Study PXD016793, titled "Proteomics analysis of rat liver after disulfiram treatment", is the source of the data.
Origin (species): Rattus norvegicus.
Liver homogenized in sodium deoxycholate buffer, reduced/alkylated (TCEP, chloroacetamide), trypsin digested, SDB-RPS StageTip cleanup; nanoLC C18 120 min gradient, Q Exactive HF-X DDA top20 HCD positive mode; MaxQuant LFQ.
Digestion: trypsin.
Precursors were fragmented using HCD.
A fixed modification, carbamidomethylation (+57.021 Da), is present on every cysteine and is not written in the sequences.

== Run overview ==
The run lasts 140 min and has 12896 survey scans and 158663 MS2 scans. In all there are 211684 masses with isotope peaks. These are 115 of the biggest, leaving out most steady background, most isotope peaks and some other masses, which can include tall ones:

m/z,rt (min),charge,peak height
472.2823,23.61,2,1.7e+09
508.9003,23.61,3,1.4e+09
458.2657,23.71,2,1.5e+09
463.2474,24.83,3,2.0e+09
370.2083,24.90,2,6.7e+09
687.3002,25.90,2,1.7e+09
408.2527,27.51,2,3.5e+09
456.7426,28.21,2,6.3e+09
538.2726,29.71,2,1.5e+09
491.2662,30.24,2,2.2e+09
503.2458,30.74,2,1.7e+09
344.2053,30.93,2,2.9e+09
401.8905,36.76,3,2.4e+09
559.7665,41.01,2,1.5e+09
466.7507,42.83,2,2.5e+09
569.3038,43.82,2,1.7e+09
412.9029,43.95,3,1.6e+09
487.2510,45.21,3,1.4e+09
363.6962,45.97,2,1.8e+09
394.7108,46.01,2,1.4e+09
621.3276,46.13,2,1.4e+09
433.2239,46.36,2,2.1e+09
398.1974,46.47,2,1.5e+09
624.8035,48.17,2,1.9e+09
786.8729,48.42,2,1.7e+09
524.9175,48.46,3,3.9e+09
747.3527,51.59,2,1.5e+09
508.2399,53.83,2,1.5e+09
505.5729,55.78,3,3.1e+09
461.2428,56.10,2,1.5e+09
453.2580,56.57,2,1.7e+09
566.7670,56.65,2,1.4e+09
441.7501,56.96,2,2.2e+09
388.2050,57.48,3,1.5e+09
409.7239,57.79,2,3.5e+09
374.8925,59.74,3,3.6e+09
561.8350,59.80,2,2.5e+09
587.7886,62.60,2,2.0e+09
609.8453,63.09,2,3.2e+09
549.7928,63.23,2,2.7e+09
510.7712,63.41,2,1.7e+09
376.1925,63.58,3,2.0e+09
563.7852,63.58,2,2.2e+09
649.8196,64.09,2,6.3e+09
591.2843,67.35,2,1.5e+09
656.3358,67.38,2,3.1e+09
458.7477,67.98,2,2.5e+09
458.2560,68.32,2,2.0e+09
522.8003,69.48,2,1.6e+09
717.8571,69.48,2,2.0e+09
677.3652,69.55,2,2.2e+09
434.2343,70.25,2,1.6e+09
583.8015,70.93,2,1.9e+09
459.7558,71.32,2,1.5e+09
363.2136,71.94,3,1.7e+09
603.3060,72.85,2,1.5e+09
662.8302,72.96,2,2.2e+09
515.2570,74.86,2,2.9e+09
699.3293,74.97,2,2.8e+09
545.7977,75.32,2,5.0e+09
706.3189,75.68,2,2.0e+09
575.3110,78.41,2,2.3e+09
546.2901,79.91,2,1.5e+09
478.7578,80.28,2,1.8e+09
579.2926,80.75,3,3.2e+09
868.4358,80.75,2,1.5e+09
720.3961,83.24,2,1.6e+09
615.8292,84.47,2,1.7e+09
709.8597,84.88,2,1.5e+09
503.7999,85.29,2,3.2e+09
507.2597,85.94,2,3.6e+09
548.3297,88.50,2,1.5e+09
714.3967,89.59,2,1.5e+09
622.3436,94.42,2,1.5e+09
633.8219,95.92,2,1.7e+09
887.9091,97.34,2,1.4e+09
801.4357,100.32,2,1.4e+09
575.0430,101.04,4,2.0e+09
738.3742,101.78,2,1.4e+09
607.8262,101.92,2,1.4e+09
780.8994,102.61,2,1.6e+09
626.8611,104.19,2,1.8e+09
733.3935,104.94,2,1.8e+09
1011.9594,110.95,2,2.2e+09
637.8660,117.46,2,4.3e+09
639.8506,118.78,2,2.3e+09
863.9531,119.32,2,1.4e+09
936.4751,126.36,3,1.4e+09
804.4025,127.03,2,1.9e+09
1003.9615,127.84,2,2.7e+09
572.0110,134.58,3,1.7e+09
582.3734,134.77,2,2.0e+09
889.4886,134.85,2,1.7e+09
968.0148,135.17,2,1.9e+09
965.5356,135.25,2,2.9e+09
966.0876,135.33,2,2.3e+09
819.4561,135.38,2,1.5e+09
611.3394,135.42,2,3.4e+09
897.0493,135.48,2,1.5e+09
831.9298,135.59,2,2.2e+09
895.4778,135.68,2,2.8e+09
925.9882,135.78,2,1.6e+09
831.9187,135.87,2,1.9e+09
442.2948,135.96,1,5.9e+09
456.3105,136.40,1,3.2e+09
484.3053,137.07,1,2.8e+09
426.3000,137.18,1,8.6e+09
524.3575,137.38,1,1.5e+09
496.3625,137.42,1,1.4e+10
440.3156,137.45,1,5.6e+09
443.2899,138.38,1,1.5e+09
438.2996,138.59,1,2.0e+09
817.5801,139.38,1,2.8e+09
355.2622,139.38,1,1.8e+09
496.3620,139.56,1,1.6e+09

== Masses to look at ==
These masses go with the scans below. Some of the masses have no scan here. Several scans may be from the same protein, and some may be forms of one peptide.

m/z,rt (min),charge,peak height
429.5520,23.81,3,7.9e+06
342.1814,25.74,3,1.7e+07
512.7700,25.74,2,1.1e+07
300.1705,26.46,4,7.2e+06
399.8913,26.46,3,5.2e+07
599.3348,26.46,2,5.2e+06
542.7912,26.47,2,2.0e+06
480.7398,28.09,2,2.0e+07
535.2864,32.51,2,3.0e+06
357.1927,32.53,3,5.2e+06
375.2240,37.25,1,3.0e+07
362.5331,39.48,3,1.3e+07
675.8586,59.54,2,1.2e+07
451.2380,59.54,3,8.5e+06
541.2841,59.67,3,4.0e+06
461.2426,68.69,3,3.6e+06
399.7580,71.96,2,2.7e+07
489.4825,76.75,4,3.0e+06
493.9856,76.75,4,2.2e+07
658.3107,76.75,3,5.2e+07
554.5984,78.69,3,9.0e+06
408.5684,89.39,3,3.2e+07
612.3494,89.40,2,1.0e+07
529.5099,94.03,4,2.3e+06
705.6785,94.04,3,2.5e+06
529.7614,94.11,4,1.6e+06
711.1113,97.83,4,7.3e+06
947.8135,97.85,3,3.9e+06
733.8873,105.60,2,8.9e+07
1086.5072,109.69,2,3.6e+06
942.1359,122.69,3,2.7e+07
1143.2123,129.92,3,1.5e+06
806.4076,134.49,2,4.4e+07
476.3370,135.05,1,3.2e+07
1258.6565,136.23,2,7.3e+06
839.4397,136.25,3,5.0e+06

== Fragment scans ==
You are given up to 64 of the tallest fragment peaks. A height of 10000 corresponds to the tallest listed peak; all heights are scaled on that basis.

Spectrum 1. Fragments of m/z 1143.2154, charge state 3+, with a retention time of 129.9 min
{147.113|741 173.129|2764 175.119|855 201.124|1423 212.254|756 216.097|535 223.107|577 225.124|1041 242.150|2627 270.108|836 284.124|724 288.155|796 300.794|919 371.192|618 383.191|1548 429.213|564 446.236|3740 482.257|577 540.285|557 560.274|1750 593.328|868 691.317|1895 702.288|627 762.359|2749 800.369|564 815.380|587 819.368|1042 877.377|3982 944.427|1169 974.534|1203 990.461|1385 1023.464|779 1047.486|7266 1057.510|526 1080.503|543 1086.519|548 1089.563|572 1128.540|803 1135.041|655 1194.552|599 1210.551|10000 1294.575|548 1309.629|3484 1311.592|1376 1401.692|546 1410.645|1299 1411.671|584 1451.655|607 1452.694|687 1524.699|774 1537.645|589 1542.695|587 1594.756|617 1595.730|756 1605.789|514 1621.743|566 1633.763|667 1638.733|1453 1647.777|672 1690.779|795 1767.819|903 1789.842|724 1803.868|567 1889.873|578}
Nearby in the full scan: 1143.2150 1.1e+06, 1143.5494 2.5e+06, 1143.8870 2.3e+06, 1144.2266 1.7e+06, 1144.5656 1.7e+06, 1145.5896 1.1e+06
Fragment annotation:
ion	m/z
y11	1210.55
y10	1047.49
y8	877.38
y4	446.24
y12	1309.63
internal TV-CO	173.13
y7	762.36
b2	242.15
y6	691.32
y5	560.27
y15	1638.73
internal TV	201.12
y9	990.46
y13	1410.65
b8	944.43
b2-NH3	225.12
y1	175.12
b10	1128.54
y14	1524.70
b14	1633.76
b6	702.29
b3	371.19
b7	815.38
y15-NH3	1621.74
y4-NH3	429.21
y20++	1086.52
internal NT	216.10
b9	1057.51
a14	1605.79
Suggested sequence: LQEESDLELAKETFGVNNTVYGIDAMNPSSR
Certainty: 0.99
Source protein: Eukaryotic translation initiation factor 3 subunit J (Eif3j, A0JPM9)

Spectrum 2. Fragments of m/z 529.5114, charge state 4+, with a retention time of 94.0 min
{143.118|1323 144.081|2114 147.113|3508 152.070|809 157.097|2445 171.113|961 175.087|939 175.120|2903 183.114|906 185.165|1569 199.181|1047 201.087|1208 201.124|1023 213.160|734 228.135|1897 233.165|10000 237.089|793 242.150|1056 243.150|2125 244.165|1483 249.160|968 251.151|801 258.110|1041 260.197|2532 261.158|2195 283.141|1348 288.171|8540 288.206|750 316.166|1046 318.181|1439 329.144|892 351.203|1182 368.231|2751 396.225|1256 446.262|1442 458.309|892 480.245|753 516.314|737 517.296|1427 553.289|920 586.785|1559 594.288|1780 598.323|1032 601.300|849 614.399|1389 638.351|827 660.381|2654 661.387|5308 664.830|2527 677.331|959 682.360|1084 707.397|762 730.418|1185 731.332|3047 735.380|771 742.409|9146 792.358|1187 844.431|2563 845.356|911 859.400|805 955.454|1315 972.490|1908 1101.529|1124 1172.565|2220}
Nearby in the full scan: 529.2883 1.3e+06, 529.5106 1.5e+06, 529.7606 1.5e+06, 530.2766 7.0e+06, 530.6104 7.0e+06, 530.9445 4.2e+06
Fragment annotation:
ion	m/z
y1	147.11
y2	260.20
y4	446.26
y5	517.30
b5++	283.14
y7	792.36
y6	677.33
b10++	553.29
y16-NH3++	859.40
b13+++	480.25
Suggested sequence: DKHSPELQVAFADCAADIK
Certainty: 0.90
Source protein: Small ribosomal subunit protein mS39 (Ptcd3, A0A8I6ANU2)

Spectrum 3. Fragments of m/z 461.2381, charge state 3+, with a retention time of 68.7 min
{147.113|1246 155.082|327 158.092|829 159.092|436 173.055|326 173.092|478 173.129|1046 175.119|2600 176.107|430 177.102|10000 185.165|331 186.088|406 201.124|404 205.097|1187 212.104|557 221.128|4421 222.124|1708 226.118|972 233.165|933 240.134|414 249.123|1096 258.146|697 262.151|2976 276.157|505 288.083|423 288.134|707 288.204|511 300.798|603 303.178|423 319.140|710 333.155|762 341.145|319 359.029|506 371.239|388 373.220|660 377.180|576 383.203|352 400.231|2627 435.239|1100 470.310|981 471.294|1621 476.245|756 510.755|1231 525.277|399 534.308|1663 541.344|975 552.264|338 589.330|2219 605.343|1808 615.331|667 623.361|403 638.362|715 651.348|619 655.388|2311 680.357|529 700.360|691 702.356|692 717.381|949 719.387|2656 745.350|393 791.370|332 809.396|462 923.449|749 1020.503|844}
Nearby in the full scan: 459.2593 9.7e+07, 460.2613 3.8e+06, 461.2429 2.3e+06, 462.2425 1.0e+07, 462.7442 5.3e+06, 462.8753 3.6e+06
Fragment annotation:
ion	m/z
a2	221.13
y1	147.11
y8++	510.76
b2	249.12
y8	1020.50
y7	923.45
y2-H2O	258.15
b6	702.36
y5	680.36
y2	276.16
y6	809.40
y4	552.26
Suggested sequence: TFIPNEKFEEK
Certainty: 0.99
Source protein: Small ribosomal subunit protein mS39 (Ptcd3, A0A8I6ANU2)

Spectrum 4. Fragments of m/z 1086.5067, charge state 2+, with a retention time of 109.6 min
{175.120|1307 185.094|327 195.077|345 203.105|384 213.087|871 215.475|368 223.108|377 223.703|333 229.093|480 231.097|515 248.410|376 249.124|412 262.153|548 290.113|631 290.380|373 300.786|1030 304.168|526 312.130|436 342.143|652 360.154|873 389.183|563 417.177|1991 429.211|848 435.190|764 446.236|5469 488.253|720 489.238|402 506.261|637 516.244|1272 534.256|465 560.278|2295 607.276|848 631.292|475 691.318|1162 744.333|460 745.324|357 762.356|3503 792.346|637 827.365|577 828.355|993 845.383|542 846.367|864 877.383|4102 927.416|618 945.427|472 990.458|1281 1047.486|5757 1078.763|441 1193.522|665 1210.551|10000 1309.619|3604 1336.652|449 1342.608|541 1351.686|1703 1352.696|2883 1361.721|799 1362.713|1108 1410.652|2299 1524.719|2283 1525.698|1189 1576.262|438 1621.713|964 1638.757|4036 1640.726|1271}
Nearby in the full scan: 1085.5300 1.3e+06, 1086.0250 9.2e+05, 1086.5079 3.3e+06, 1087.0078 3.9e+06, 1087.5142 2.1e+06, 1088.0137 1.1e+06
Relative to scan 1, the neutral mass is about 1255.63 Da lighter. The peaks in common include scan 1's y6, y8, y9, y10, y11, y12, y14 and y15.
Fragment annotation:
ion	m/z
y11	1210.55
y10	1047.49
y4	446.24
y8	877.38
y15	1638.76
y12	1309.62
b13	1410.65
y5	560.28
y14	1524.72
b4-H2O	417.18
y1	175.12
y9	990.46
b5-H2O	516.24
y6	691.32
y15-NH3	1621.71
b3-H2O	360.15
b2-H2O	213.09
b8-NH3	846.37
y4-NH3	429.21
b4	435.19
y11-NH3	1193.52
a5	506.26
y2	262.15
b8-H2O	845.38
internal FGV	304.17
b2	231.10
internal NN	229.09
b9-NH3	945.43
b5	534.26
b7-H2O	744.33
internal TF	249.12
a2	203.11
internal PS	185.09
Suggested sequence: ETFGVNNTVYGIDAMNPSSR
Certainty: 0.99
Source protein: Eukaryotic translation initiation factor 3 subunit J (Eif3j, A0JPM9)

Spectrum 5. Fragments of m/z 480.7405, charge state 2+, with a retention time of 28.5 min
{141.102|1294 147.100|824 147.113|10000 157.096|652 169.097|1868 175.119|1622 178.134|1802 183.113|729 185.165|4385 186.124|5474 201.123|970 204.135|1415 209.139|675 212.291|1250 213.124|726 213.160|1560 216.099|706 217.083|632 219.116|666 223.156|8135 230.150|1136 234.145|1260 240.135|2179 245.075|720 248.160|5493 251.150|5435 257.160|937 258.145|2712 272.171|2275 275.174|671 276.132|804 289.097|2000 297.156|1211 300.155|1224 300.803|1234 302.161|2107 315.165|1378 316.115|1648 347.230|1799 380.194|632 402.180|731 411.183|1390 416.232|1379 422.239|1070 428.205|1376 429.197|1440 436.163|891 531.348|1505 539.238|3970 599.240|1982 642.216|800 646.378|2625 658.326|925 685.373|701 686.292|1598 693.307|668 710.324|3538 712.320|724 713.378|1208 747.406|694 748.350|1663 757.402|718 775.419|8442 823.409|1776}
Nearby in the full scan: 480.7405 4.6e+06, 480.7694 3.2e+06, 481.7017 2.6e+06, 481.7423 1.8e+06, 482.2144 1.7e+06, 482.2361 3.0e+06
Fragment annotation:
ion	m/z
y1	147.11
a2	223.16
b2	251.15
b4	539.24
y5	710.32
y2-NH3	258.15
y6	823.41
b3	411.18
y3	422.24
y2-H2O	257.16
internal CQF	436.16
internal ICQ	402.18
y2	275.17
y5-NH3	693.31
Suggested sequence: HICQFQK
Certainty: 0.99
Source protein: Dipeptidyl peptidase 4 (Dpp4, P14740)

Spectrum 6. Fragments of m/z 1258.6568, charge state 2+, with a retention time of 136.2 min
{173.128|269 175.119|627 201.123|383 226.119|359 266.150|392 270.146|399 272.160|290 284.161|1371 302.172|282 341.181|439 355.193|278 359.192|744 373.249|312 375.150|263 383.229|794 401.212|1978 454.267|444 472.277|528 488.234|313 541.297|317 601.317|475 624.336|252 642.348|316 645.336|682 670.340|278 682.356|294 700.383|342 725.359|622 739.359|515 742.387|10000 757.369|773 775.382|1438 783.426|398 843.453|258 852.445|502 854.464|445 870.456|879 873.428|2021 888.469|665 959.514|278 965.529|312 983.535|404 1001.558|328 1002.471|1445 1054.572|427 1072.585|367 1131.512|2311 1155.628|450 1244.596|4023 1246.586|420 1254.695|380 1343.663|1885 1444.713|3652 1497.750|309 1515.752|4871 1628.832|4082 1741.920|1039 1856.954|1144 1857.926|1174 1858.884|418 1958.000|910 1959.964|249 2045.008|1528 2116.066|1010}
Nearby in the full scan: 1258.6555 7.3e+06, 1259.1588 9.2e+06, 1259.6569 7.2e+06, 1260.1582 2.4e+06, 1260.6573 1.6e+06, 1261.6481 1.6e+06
Fragment annotation:
ion	m/z
y6	742.39
y13	1515.75
y14	1628.83
y10	1244.60
y12	1444.71
y9	1131.51
y7	873.43
y3	401.21
y11	1343.66
y18	2045.01
y8	1002.47
b8	775.38
b3-H2O	284.16
y16	1856.95
y15	1741.92
y17	1958.00
b9-H2O	870.46
b4-H2O	383.23
b8-H2O	757.37
internal STVA	359.19
y5	645.34
b9	888.47
y1	175.12
y6-NH3	725.36
b5	472.28
b12-H2O	1155.63
b5-H2O	454.27
b11-H2O	1054.57
b10-H2O	983.54
b2	201.12
b13-H2O	1254.70
b11	1072.59
b10	1001.56
b6-H2O	541.30
b7-H2O	642.35
y13-H2O	1497.75
internal TVA	272.16
b3	302.17
a2	173.13
internal ASTD	375.15
Suggested sequence: LSTVASTDILATVLEEMPPFPER
Certainty: 0.99
Source protein: AP-2 complex subunit alpha-2 (Ap2a2, P18484)

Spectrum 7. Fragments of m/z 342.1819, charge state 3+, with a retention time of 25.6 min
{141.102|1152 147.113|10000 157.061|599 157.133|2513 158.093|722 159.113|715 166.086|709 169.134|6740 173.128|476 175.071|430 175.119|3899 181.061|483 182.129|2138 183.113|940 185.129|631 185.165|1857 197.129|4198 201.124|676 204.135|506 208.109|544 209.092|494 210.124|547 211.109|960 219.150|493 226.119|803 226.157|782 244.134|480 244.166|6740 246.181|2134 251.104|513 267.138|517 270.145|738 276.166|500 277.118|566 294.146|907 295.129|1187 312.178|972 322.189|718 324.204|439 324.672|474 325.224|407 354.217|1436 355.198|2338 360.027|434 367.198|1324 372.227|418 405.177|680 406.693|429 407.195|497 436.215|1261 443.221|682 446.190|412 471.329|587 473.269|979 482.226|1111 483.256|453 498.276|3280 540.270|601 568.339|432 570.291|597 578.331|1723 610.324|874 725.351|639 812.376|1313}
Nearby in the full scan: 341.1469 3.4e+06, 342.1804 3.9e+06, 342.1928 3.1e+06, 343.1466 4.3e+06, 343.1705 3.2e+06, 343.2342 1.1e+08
Fragment annotation:
ion	m/z
y1	147.11
a2	185.17
y3	367.20
y7	812.38
y4	482.23
y5	610.32
y6	725.35
y7++	406.69
internal SDKD	446.19
Suggested sequence: IVSDKDGYK
Certainty: 0.99
Source protein: Dipeptidyl peptidase 4 (Dpp4, P14740)

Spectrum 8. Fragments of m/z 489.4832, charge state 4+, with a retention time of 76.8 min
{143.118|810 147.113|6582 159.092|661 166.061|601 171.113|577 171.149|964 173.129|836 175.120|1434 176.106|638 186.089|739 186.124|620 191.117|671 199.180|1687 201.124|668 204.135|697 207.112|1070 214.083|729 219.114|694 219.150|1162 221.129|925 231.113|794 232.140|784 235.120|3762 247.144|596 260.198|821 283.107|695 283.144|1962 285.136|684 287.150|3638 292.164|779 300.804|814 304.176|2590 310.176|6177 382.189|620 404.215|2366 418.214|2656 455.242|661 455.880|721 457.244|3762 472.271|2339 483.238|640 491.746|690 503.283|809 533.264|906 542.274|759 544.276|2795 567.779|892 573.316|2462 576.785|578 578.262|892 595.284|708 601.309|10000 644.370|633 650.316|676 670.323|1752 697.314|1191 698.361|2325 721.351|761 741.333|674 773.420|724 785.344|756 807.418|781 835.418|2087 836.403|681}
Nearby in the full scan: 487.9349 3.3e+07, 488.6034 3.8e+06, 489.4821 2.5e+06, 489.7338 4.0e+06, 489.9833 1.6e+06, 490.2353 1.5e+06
Fragment annotation:
ion	m/z
b5	601.31
y1	147.11
y2	310.18
internal PH	235.12
y3	457.24
b2-NH3	287.15
y4	544.28
b7++	418.21
b2	304.18
a5	573.32
b4	472.27
b6	698.36
b7	835.42
y6	670.32
b13-H2O++	697.31
b9-H2O++	533.26
y2-H2O	292.16
b9++	542.27
y7	785.34
internal GS(-h2o)S	214.08
y5-H2O	595.28
b8++	491.75
internal HF	285.14
b4-NH3	455.24
b8-NH3++	483.24
internal PHF	382.19
b10-H2O++	576.79
Suggested sequence: FRPAEPHFTSDGS(-h2o)SFYK
Certainty: 0.75
Runners-up: FRPAEPHFTSD(-h2o)GSSFYK, 0.05
Too few site-determining ions to place the modification firmly.
Source protein: Dipeptidyl peptidase 4 (Dpp4, P14740), if the peptide is right

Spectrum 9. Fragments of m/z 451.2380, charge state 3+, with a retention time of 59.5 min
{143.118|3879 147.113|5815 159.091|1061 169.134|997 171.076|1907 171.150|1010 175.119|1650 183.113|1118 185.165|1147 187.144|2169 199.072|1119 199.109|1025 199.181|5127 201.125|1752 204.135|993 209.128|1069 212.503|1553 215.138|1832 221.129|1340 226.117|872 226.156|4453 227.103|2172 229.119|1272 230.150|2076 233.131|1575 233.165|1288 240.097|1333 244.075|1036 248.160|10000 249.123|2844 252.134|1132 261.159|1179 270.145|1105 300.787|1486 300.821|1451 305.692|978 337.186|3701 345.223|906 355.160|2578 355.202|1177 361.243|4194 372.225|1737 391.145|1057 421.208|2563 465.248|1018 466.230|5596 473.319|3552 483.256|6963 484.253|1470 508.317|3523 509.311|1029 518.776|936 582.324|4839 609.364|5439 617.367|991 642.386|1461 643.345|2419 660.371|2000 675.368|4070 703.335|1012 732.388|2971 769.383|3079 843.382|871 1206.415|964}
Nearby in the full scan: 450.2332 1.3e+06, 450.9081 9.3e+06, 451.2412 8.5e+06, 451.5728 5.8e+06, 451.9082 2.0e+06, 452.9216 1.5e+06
Fragment annotation:
ion	m/z
y2	248.16
b4	483.26
y1	147.11
b4-NH3	466.23
y5	609.36
b5	582.32
b2	226.16
y3	361.24
b3-H2O	337.19
y4	508.32
y6	769.38
internal TF	249.12
internal PEQ	355.16
internal PE	227.10
internal IT-CO	187.14
y2-H2O	230.15
internal IT	215.14
b4-H2O++	233.13
internal TF-CO	221.13
internal FI-CO	233.17
internal FI	261.16
b3	355.20
b2-NH3	209.13
internal PE-CO	199.11
b4-H2O	465.25
Suggested sequence: KPEQVCTFITK with an M+1 precursor
Certainty: 0.90
Source protein: Dipeptidyl peptidase 4 (Dpp4, P14740)

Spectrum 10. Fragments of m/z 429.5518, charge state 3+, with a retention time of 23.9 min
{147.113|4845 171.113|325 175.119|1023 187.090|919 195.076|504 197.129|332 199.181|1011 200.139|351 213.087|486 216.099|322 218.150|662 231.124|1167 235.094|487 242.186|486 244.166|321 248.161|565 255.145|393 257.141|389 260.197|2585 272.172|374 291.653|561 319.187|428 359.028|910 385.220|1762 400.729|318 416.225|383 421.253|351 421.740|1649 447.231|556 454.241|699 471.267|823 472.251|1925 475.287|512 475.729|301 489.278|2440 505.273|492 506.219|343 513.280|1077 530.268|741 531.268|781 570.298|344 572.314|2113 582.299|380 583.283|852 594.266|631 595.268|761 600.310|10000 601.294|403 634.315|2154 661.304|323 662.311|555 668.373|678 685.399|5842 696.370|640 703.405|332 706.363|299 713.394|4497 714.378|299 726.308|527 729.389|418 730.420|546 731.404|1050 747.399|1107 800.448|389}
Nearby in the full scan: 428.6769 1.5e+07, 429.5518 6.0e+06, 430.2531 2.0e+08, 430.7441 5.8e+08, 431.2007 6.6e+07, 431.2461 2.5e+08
Fragment annotation:
ion	m/z
y1	147.11
y2	248.16
b3-H2O	319.19
b2	200.14
y8++	475.73
y6	706.36
Suggested sequence: AKHPM(ox)DTEITK
Certainty: 0.90
Source protein: AP-2 complex subunit alpha-2 (Ap2a2, P18484)

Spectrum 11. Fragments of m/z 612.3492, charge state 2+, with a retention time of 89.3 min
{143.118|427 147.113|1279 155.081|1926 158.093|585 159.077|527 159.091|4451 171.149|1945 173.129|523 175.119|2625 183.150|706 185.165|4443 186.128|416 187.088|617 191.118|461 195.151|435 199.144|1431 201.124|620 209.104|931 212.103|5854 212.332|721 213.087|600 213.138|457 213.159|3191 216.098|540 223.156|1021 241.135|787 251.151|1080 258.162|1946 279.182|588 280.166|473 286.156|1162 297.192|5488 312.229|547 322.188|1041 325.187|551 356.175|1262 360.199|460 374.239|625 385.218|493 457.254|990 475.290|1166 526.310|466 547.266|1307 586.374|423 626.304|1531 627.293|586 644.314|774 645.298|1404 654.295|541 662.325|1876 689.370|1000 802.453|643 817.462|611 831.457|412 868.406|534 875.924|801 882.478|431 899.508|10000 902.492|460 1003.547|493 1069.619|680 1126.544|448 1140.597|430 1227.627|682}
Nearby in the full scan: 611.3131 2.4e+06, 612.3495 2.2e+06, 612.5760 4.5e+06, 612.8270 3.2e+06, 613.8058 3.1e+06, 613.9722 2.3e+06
Fragment annotation:
ion	m/z
y7	899.51
b3	212.10
a4	297.19
y1	175.12
b2	155.08
y5	689.37
y9	1069.62
y6	802.45
y1-NH3	158.09
b4	325.19
y4	526.31
y7-NH3	882.48
Suggested sequence: GPGLPLYTLHR
Certainty: 0.99
Source protein: Dipeptidyl peptidase 4 (Dpp4, P14740)
Apparently also in the isolation window: IVVVWVGTNNHSHTAEQVTGGIK (4+, m/z 612.33): y1 147.11, b2 213.16, b3 312.23, y4 374.24, y5 475.29, y8 831.46, y9 902.49, y10 1003.55, y11 1140.60, y12 1227.63

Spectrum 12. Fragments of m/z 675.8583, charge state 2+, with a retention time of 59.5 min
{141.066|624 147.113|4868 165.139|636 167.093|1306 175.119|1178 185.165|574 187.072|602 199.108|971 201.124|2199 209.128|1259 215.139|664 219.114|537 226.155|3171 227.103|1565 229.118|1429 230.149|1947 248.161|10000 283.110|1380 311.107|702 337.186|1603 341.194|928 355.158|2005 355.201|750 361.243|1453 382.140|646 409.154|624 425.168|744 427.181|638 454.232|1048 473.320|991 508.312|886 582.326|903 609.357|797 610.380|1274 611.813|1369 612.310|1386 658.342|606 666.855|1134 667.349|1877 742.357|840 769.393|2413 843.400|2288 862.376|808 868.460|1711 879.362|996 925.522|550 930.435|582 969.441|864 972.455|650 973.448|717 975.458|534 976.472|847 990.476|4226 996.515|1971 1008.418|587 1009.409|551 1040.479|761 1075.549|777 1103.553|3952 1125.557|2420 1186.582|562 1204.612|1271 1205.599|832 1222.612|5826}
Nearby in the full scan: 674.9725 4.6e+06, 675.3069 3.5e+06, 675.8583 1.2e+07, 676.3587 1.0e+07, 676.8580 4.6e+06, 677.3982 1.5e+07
Fragment annotation:
ion	m/z
y2	248.16
y10	1222.61
y1	147.11
b8	990.48
b9	1103.55
b2	226.16
y9	1125.56
y6	769.39
b7	843.40
y8	996.52
y2-H2O	230.15
precursor-NH3++	667.35
y7	868.46
b3-H2O	337.19
internal PE	227.10
y3	361.24
y10++ 13C	612.31
y10++	611.81
b10	1204.61
b2-NH3	209.13
precursor-H2O++	666.86
internal PEQV	454.23
internal PE-CO	199.11
b5	582.33
y4	508.31
b6	742.36
y10-NH3	1205.60
y5	609.36
b3	355.20
b8-NH3	973.45
internal IT	215.14
b8-H2O	972.46
internal CTF	409.15
b10-H2O	1186.58
Suggested sequence: KPEQVCTFITK
Certainty: 0.99
Source protein: Dipeptidyl peptidase 4 (Dpp4, P14740)

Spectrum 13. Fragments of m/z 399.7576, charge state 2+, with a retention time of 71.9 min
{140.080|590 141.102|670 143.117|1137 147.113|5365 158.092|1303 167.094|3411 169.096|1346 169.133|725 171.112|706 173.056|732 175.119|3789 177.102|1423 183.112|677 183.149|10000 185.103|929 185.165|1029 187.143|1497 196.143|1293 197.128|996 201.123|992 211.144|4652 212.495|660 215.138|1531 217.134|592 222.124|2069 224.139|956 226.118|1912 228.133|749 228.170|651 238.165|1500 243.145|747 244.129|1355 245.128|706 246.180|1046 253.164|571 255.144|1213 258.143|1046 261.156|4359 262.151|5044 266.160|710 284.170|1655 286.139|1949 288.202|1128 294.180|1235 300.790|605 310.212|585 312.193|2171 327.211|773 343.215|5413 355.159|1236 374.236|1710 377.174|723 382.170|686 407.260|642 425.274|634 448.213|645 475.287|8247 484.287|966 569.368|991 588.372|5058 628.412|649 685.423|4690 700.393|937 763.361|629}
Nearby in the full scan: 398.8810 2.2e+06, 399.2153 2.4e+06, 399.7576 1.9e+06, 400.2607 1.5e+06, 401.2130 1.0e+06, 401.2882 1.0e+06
Fragment annotation:
ion	m/z
a2	183.15
y4	475.29
y6++	343.22
y1	147.11
y5	588.37
y6	685.42
b2	211.14
y2	261.16
internal PIT	312.19
y3	374.24
internal IT	215.14
internal IT-CO	187.14
y2-NH3	244.13
internal PIT-H2O	294.18
internal IT-H2O	197.13
internal LN	228.13
y2-H2O	243.15
b4	425.27
Suggested sequence: LPITLNK
Certainty: 0.95
Source protein: AP-2 complex subunit alpha-2 (Ap2a2, P18484) (or a close relative)

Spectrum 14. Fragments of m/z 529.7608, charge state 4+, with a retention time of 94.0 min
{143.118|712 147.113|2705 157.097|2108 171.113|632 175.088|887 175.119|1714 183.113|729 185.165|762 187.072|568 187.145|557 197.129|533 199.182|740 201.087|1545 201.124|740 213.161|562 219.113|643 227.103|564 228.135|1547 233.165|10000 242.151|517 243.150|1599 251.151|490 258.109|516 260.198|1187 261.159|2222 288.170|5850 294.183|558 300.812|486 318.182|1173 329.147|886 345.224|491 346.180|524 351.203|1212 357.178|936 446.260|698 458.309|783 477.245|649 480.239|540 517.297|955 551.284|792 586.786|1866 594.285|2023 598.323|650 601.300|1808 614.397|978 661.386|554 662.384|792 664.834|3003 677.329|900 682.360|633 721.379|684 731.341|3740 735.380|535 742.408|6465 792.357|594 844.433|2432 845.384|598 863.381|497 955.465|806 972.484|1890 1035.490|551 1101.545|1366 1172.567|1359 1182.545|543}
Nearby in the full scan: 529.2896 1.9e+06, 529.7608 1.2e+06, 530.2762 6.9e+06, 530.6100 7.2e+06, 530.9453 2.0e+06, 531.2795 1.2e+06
Fragment annotation:
ion	m/z
y1	147.11
y2	260.20
y5	517.30
y6	677.33
y4	446.26
y8-H2O	845.38
y7	792.36
b2-NH3	227.10
b13+++	480.24
Suggested sequence: DKHSPELQVAFADCAADIK with an M+1 precursor
Certainty: 0.90
Source protein: Small ribosomal subunit protein mS39 (Ptcd3, A0A8I6ANU2)

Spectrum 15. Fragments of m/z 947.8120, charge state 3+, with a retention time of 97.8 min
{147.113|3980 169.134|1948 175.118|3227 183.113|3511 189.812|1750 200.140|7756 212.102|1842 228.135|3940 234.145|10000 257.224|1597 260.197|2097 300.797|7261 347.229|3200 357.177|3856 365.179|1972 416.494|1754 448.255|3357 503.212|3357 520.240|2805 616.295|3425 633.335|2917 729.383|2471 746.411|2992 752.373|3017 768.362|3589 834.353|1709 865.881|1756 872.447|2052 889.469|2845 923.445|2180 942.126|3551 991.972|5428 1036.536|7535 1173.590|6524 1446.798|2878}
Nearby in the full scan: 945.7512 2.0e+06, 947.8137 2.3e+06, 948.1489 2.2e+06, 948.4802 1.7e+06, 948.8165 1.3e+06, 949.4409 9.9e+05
Fragment annotation:
ion	m/z
y2	234.15
a2	200.14
y9	1036.54
y10	1173.59
y18++	991.97
y1	147.11
b2	228.14
b3	357.18
precursor-NH3+++	942.13
b5-NH3	616.30
b4-NH3	503.21
y3	347.23
b6	746.41
y8	889.47
b4	520.24
b6-NH3	729.38
y17++	923.45
y8-NH3	872.45
Suggested sequence: QVEYLLIHGTADDNVHFQQSAQISK
Certainty: 0.99
Source protein: Dipeptidyl peptidase 4 (Dpp4, P14740)

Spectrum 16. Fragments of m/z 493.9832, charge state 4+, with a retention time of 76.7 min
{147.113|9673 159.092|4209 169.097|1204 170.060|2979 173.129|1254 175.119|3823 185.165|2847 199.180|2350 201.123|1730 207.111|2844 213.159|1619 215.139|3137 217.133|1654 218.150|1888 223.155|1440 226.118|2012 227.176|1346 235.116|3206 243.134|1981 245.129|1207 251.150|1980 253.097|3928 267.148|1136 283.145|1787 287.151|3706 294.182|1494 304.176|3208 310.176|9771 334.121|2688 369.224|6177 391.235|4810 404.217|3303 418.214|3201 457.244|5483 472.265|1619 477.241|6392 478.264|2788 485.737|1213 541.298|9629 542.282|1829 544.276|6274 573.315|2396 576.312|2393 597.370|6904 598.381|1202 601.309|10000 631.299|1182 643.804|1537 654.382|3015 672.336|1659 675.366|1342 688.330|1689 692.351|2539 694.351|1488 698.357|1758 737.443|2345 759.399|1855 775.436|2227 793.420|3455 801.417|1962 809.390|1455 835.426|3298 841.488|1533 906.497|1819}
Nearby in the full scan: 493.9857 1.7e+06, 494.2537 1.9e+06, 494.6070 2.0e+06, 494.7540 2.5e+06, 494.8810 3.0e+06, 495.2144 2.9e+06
Fragment annotation:
ion	m/z
b5	601.31
y2	310.18
y1	147.11
y4	544.28
y3	457.24
b2-NH3	287.15
b7	835.43
b2	304.18
b7++	418.21
a5	573.32
b6	698.36
y6	688.33
b4	472.27
Suggested sequence: FRPAEPHFTSDGSSFYK
Certainty: 0.99
Source protein: Dipeptidyl peptidase 4 (Dpp4, P14740)
Apparently also in the isolation window: SQIHDIVLVGGSTR (3+, m/z 494.61): y1 175.12, y5 477.24, y6 576.31, b6 694.35, b7 793.42

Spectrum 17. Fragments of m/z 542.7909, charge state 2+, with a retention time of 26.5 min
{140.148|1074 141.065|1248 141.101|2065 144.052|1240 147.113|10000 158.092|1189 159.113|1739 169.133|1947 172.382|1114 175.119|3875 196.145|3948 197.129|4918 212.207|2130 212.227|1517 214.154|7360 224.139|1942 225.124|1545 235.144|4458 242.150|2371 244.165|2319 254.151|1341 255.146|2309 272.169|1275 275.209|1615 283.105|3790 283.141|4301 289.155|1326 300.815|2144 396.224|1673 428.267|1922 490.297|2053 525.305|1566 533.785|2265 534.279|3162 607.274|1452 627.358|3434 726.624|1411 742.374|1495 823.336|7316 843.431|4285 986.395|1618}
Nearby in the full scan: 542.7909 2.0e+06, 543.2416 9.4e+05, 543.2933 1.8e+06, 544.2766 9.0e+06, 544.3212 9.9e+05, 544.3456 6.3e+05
Fragment annotation:
ion	m/z
y1	147.11
a2	214.15
y7	843.43
y5	627.36
precursor-NH3++	534.28
b2	242.15
precursor-H2O++	533.79
y4	490.30
b2-H2O	224.14
y2	275.21
b2-NH3	225.12
Suggested sequence: QLTDHTNKK
Certainty: 0.99
Source protein: Dipeptidyl peptidase 4 (Dpp4, P14740)

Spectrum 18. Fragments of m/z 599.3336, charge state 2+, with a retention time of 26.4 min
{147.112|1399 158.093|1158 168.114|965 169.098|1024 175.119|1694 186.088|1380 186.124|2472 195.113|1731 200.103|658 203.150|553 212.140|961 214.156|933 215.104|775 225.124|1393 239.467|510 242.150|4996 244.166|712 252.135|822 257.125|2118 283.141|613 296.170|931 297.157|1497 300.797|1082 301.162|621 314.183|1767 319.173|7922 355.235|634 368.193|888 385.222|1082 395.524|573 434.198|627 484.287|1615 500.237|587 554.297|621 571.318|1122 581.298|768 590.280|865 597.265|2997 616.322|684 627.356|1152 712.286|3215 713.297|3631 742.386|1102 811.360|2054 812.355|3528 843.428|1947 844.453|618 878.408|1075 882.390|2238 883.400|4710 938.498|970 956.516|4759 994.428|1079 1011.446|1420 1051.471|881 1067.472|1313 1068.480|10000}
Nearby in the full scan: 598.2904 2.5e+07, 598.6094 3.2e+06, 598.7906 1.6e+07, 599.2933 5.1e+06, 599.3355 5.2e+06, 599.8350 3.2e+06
Against scan 17, the neutral mass is about 113.09 Da heavier. The two peak together, so the shorter may have broken off the longer in the ion source. The peaks in common include that scan's y1, y5 and y7. Shifted by that mass: that scan's b2 to 355.24 (b3 here).
Fragment annotation:
ion	m/z
b2	242.15
y8	956.52
y7	843.43
y5++	314.18
y1	147.11
b2-NH3	225.12
y5	627.36
b5	571.32
y6	742.39
y8-H2O	938.50
a2	214.16
b3	355.24
Suggested sequence: IQLTDHTNKK
Certainty: 0.99
Source protein: Dipeptidyl peptidase 4 (Dpp4, P14740)
Apparently also in the isolation window: KGQAVDYDGSR (2+, m/z 598.29): y1 175.12, b2 186.12, y3 319.17, b4 385.22, y4 434.20, b5 484.29, y5 597.27, y6 712.29, y7 811.36, y10 1067.47

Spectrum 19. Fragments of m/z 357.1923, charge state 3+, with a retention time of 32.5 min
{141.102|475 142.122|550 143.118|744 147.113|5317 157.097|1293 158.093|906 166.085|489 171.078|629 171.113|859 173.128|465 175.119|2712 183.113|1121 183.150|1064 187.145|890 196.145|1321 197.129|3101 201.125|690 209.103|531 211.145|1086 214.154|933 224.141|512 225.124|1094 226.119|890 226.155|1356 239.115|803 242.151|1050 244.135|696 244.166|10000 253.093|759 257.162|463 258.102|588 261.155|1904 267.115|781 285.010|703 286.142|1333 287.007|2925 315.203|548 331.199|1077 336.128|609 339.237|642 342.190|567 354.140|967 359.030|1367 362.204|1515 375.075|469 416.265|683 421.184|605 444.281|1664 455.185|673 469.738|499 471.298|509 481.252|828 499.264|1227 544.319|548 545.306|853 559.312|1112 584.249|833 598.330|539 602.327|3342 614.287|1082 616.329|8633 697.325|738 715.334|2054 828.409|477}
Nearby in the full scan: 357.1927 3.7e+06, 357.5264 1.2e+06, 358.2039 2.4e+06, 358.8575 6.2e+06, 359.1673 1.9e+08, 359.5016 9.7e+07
Compared with scan 18, the neutral mass is about 128.10 Da lighter. The peaks in common include that scan's b2 and y1. Shifted by that mass: scan 18's y5 to 499.26 (y4 here), y6 to 614.29 (y5 here), y7 to 715.33 (y6 here), y8 to 828.41 (y7 here).
Fragment annotation:
ion	m/z
y1	147.11
y6	715.33
y2	261.16
y3	362.20
y4	499.26
b2-NH3	225.12
y5	614.29
b2	242.15
internal TDH	354.14
a2	214.15
y4-H2O	481.25
y6+++	239.12
y6-H2O	697.33
internal TDHT	455.19
internal TDH-H2O	336.13
b2-H2O	224.14
y8-H2O++	469.74
y7	828.41
Suggested sequence: IQLTDHTNK
Certainty: 0.99
Source protein: Dipeptidyl peptidase 4 (Dpp4, P14740)

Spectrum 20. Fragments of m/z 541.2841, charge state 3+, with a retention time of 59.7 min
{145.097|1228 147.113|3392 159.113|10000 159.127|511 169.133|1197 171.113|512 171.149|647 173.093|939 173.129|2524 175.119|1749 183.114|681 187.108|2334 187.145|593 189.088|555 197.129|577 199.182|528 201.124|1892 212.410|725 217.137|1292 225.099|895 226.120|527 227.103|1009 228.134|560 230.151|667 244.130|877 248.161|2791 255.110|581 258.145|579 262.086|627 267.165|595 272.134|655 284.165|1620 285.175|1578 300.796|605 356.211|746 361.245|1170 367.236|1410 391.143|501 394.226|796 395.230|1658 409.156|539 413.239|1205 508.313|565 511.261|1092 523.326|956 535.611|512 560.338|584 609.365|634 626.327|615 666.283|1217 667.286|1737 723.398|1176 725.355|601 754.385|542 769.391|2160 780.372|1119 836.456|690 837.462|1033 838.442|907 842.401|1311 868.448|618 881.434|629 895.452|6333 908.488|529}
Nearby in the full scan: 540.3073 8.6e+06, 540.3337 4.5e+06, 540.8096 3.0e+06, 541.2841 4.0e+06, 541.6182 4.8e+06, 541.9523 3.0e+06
Against scan 12, this peptide measures about 271.13 Da heavier. Recurring here: scan 12's y1, y2, y3, y4, y5 and y6. Moved by the same mass: scan 12's b3 to 626.33 (b5 here).
Fragment annotation:
ion	m/z
y1	147.11
y2	248.16
y6	769.39
y3	361.25
y2-H2O	230.15
b2	272.13
y5	609.37
b5	626.33
b2-NH3	255.11
y4	508.31
b6	754.39
precursor-NH3+++	535.61
Suggested sequence: DRKPEQVCTFITK
Certainty: 0.99
Source protein: Dipeptidyl peptidase 4 (Dpp4, P14740)

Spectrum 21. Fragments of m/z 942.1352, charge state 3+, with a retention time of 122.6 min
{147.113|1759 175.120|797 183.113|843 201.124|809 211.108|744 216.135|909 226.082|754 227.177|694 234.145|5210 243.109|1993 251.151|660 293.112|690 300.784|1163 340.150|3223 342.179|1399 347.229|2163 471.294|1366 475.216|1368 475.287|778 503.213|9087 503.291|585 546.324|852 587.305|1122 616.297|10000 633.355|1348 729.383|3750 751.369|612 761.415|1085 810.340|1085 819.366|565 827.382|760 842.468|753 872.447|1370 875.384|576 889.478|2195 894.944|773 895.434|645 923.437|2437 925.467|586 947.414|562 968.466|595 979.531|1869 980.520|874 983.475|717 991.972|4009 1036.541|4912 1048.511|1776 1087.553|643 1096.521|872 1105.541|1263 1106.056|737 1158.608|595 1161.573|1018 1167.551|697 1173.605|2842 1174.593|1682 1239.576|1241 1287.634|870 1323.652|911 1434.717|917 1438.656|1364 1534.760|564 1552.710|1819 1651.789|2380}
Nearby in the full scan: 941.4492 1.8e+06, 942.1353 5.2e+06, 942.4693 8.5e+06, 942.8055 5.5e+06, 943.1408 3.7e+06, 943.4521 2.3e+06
Against scan 15, this peptide measures about 17.03 Da lighter. Shared peaks include scan 15's y1, y2, y3, y8, y10, y17++ and y18++. Shifted by that mass: scan 15's b2 to 211.11, b3 to 340.15, b4 to 503.21, b6 to 729.38.
Fragment annotation:
ion	m/z
b5	616.30
b4	503.21
y2	234.15
b9	1036.54
y18++	991.97
b6	729.38
b3	340.15
y10	1173.61
y17++	923.44
b15	1651.79
y8	889.48
y3	347.23
b8	979.53
b14	1552.71
y19++	1048.51
y1	147.11
y8-NH3	872.45
a4	475.22
y6	633.36
b22++	1239.58
y10++	587.31
y7	761.42
b12	1323.65
y2-H2O	216.14
b19++	1096.52
b23-NH3++	1287.63
y5	546.32
a2	183.11
internal IS	201.12
y4	475.29
b16++	894.94
b7	842.47
b2	211.11
internal LL	227.18
internal EY	293.11
internal IH	251.15
y13++	751.37
b17++	968.47
Suggested sequence: (pyro)-QVEYLLIHGTADDNVHFQQSAQISK
Certainty: 0.99
Source protein: Dipeptidyl peptidase 4 (Dpp4, P14740)

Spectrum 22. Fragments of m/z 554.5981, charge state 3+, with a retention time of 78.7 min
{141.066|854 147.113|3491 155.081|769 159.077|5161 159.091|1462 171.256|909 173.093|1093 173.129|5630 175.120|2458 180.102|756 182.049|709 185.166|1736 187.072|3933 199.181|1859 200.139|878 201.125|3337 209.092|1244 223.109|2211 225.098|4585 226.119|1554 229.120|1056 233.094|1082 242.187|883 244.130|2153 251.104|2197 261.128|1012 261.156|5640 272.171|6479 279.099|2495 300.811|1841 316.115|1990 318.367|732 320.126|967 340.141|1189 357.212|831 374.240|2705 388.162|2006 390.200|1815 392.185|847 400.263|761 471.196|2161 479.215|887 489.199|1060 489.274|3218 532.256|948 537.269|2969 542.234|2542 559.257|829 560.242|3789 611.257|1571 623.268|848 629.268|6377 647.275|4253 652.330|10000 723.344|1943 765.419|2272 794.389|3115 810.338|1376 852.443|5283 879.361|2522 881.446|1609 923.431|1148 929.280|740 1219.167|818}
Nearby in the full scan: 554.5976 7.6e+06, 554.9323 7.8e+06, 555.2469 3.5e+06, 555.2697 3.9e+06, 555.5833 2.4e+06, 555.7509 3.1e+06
Fragment annotation:
ion	m/z
y5	652.33
b6-H2O	629.27
y2	261.16
internal SI-CO	173.13
y7	852.44
internal AS	159.08
b2	225.10
b6	647.28
b5	560.24
y1	147.11
internal SI	201.13
y4	489.27
y3	374.24
b5-H2O	542.23
b8-H2O	879.36
internal YD	279.10
y6	765.42
internal SY-CO	223.11
internal SY	251.10
b4-H2O	471.20
y2-NH3	244.13
b3	388.16
b7	810.34
internal TA	173.09
internal SY-H2O	233.09
internal DL	229.12
internal SIYD	479.22
internal AS-H2O	141.07
internal IYD	392.19
y3-NH3	357.21
internal TA-H2O	155.08
Suggested sequence: HSYTASYSIYDLNK
Certainty: 0.99
Source protein: Dipeptidyl peptidase 4 (Dpp4, P14740)

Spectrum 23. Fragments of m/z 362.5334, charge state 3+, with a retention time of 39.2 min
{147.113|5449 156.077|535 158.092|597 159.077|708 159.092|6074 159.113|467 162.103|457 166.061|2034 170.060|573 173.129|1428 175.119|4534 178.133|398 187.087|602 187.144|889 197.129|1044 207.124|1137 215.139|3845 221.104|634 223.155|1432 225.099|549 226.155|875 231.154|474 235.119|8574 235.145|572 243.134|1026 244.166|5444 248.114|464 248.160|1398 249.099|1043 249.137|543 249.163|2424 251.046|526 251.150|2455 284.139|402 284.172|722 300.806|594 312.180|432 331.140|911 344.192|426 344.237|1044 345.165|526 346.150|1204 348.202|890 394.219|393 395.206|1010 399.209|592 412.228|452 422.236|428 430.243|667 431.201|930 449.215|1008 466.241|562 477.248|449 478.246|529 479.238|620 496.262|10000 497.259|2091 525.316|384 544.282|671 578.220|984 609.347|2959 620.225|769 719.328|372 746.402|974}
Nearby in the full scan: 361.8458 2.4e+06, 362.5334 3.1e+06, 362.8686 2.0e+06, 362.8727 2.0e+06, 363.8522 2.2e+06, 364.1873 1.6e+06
Fragment annotation:
ion	m/z
y4	496.26
y1	175.12
a2	215.14
y5	609.35
b2	243.13
y6	746.40
internal PHL	348.20
y4-NH3	479.24
y1-NH3	158.09
y3	399.21
y4-H2O	478.25
b4	477.25
y2	312.18
y7++	422.24
b6++	344.19
Suggested sequence: IEPHLPSHR
Certainty: 0.99
Source protein: Dipeptidyl peptidase 4 (Dpp4, P14740)

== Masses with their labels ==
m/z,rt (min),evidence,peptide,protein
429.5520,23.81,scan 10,AKHPM(ox)DTEITK,Ap2a2
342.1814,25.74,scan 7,IVSDKDGYK,Dpp4
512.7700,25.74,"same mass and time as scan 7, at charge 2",IVSDKDGYK,Dpp4
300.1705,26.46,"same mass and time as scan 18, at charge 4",IQLTDHTNKK,Dpp4
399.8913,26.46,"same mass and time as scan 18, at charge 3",IQLTDHTNKK,Dpp4
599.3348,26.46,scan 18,IQLTDHTNKK,Dpp4
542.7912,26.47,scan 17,QLTDHTNKK,Dpp4
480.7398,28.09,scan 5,HICQFQK,Dpp4
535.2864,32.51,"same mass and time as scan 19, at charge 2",IQLTDHTNK,Dpp4
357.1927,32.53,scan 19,IQLTDHTNK,Dpp4
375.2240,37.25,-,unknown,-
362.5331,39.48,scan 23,IEPHLPSHR,Dpp4
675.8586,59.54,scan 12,KPEQVCTFITK,Dpp4
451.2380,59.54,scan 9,KPEQVCTFITK with an M+1 precursor,Dpp4
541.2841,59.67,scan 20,DRKPEQVCTFITK,Dpp4
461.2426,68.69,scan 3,TFIPNEKFEEK,Ptcd3
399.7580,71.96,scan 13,LPITLNK,Ap2a2 (or a close relative)
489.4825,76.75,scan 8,FRPAEPHFTSDGS(-h2o)SFYK (uncertain),"Dpp4, if the peptide is right"
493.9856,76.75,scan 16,FRPAEPHFTSDGSSFYK,Dpp4
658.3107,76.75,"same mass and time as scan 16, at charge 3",FRPAEPHFTSDGSSFYK,Dpp4
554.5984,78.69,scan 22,HSYTASYSIYDLNK,Dpp4
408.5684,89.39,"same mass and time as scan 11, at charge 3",GPGLPLYTLHR,Dpp4
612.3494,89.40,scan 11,GPGLPLYTLHR,Dpp4
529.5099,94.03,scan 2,DKHSPELQVAFADCAADIK,Ptcd3
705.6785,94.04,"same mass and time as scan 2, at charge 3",DKHSPELQVAFADCAADIK,Ptcd3
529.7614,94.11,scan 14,DKHSPELQVAFADCAADIK with an M+1 precursor,Ptcd3
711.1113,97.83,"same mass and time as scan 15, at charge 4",QVEYLLIHGTADDNVHFQQSAQISK,Dpp4
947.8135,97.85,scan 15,QVEYLLIHGTADDNVHFQQSAQISK,Dpp4
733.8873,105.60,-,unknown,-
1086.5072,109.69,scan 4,ETFGVNNTVYGIDAMNPSSR,Eif3j
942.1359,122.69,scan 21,(pyro)-QVEYLLIHGTADDNVHFQQSAQISK,Dpp4
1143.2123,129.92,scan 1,LQEESDLELAKETFGVNNTVYGIDAMNPSSR,Eif3j
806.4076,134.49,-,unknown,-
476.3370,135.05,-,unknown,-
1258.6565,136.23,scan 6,LSTVASTDILATVLEEMPPFPER,Ap2a2
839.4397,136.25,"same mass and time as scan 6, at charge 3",LSTVASTDILATVLEEMPPFPER,Ap2a2

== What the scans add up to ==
- Scans 1 and 4: 2 peptides of Eukaryotic translation initiation factor 3 subunit J (Eif3j, A0JPM9). These scans cover residues 124-154 of its 259 residues.
- Scans 2, 3 and 14: 2 peptides of Small ribosomal subunit protein mS39 (Ptcd3, A0A8I6ANU2). These scans cover residues 325-335 and 561-579 of its 747 residues.
- Scans 5, 7, 9, 11, 12, 15, 16, 17, 18, 19, 20, 21, 22 and 23: 12 peptides of Dipeptidyl peptidase 4 (Dpp4, P14740). These scans cover residues 124-137, 174-182, 355-400, 435-444, 475-485 and 698-722 of its 767 residues. Scan 8 may belong here too.
- Scans 6, 10 and 13: 3 peptides of AP-2 complex subunit alpha-2 (Ap2a2, P18484). These scans cover residues 585-607, 818-824 and 856-866 of its 938 residues. 1 of the peptides could also come from a close relative.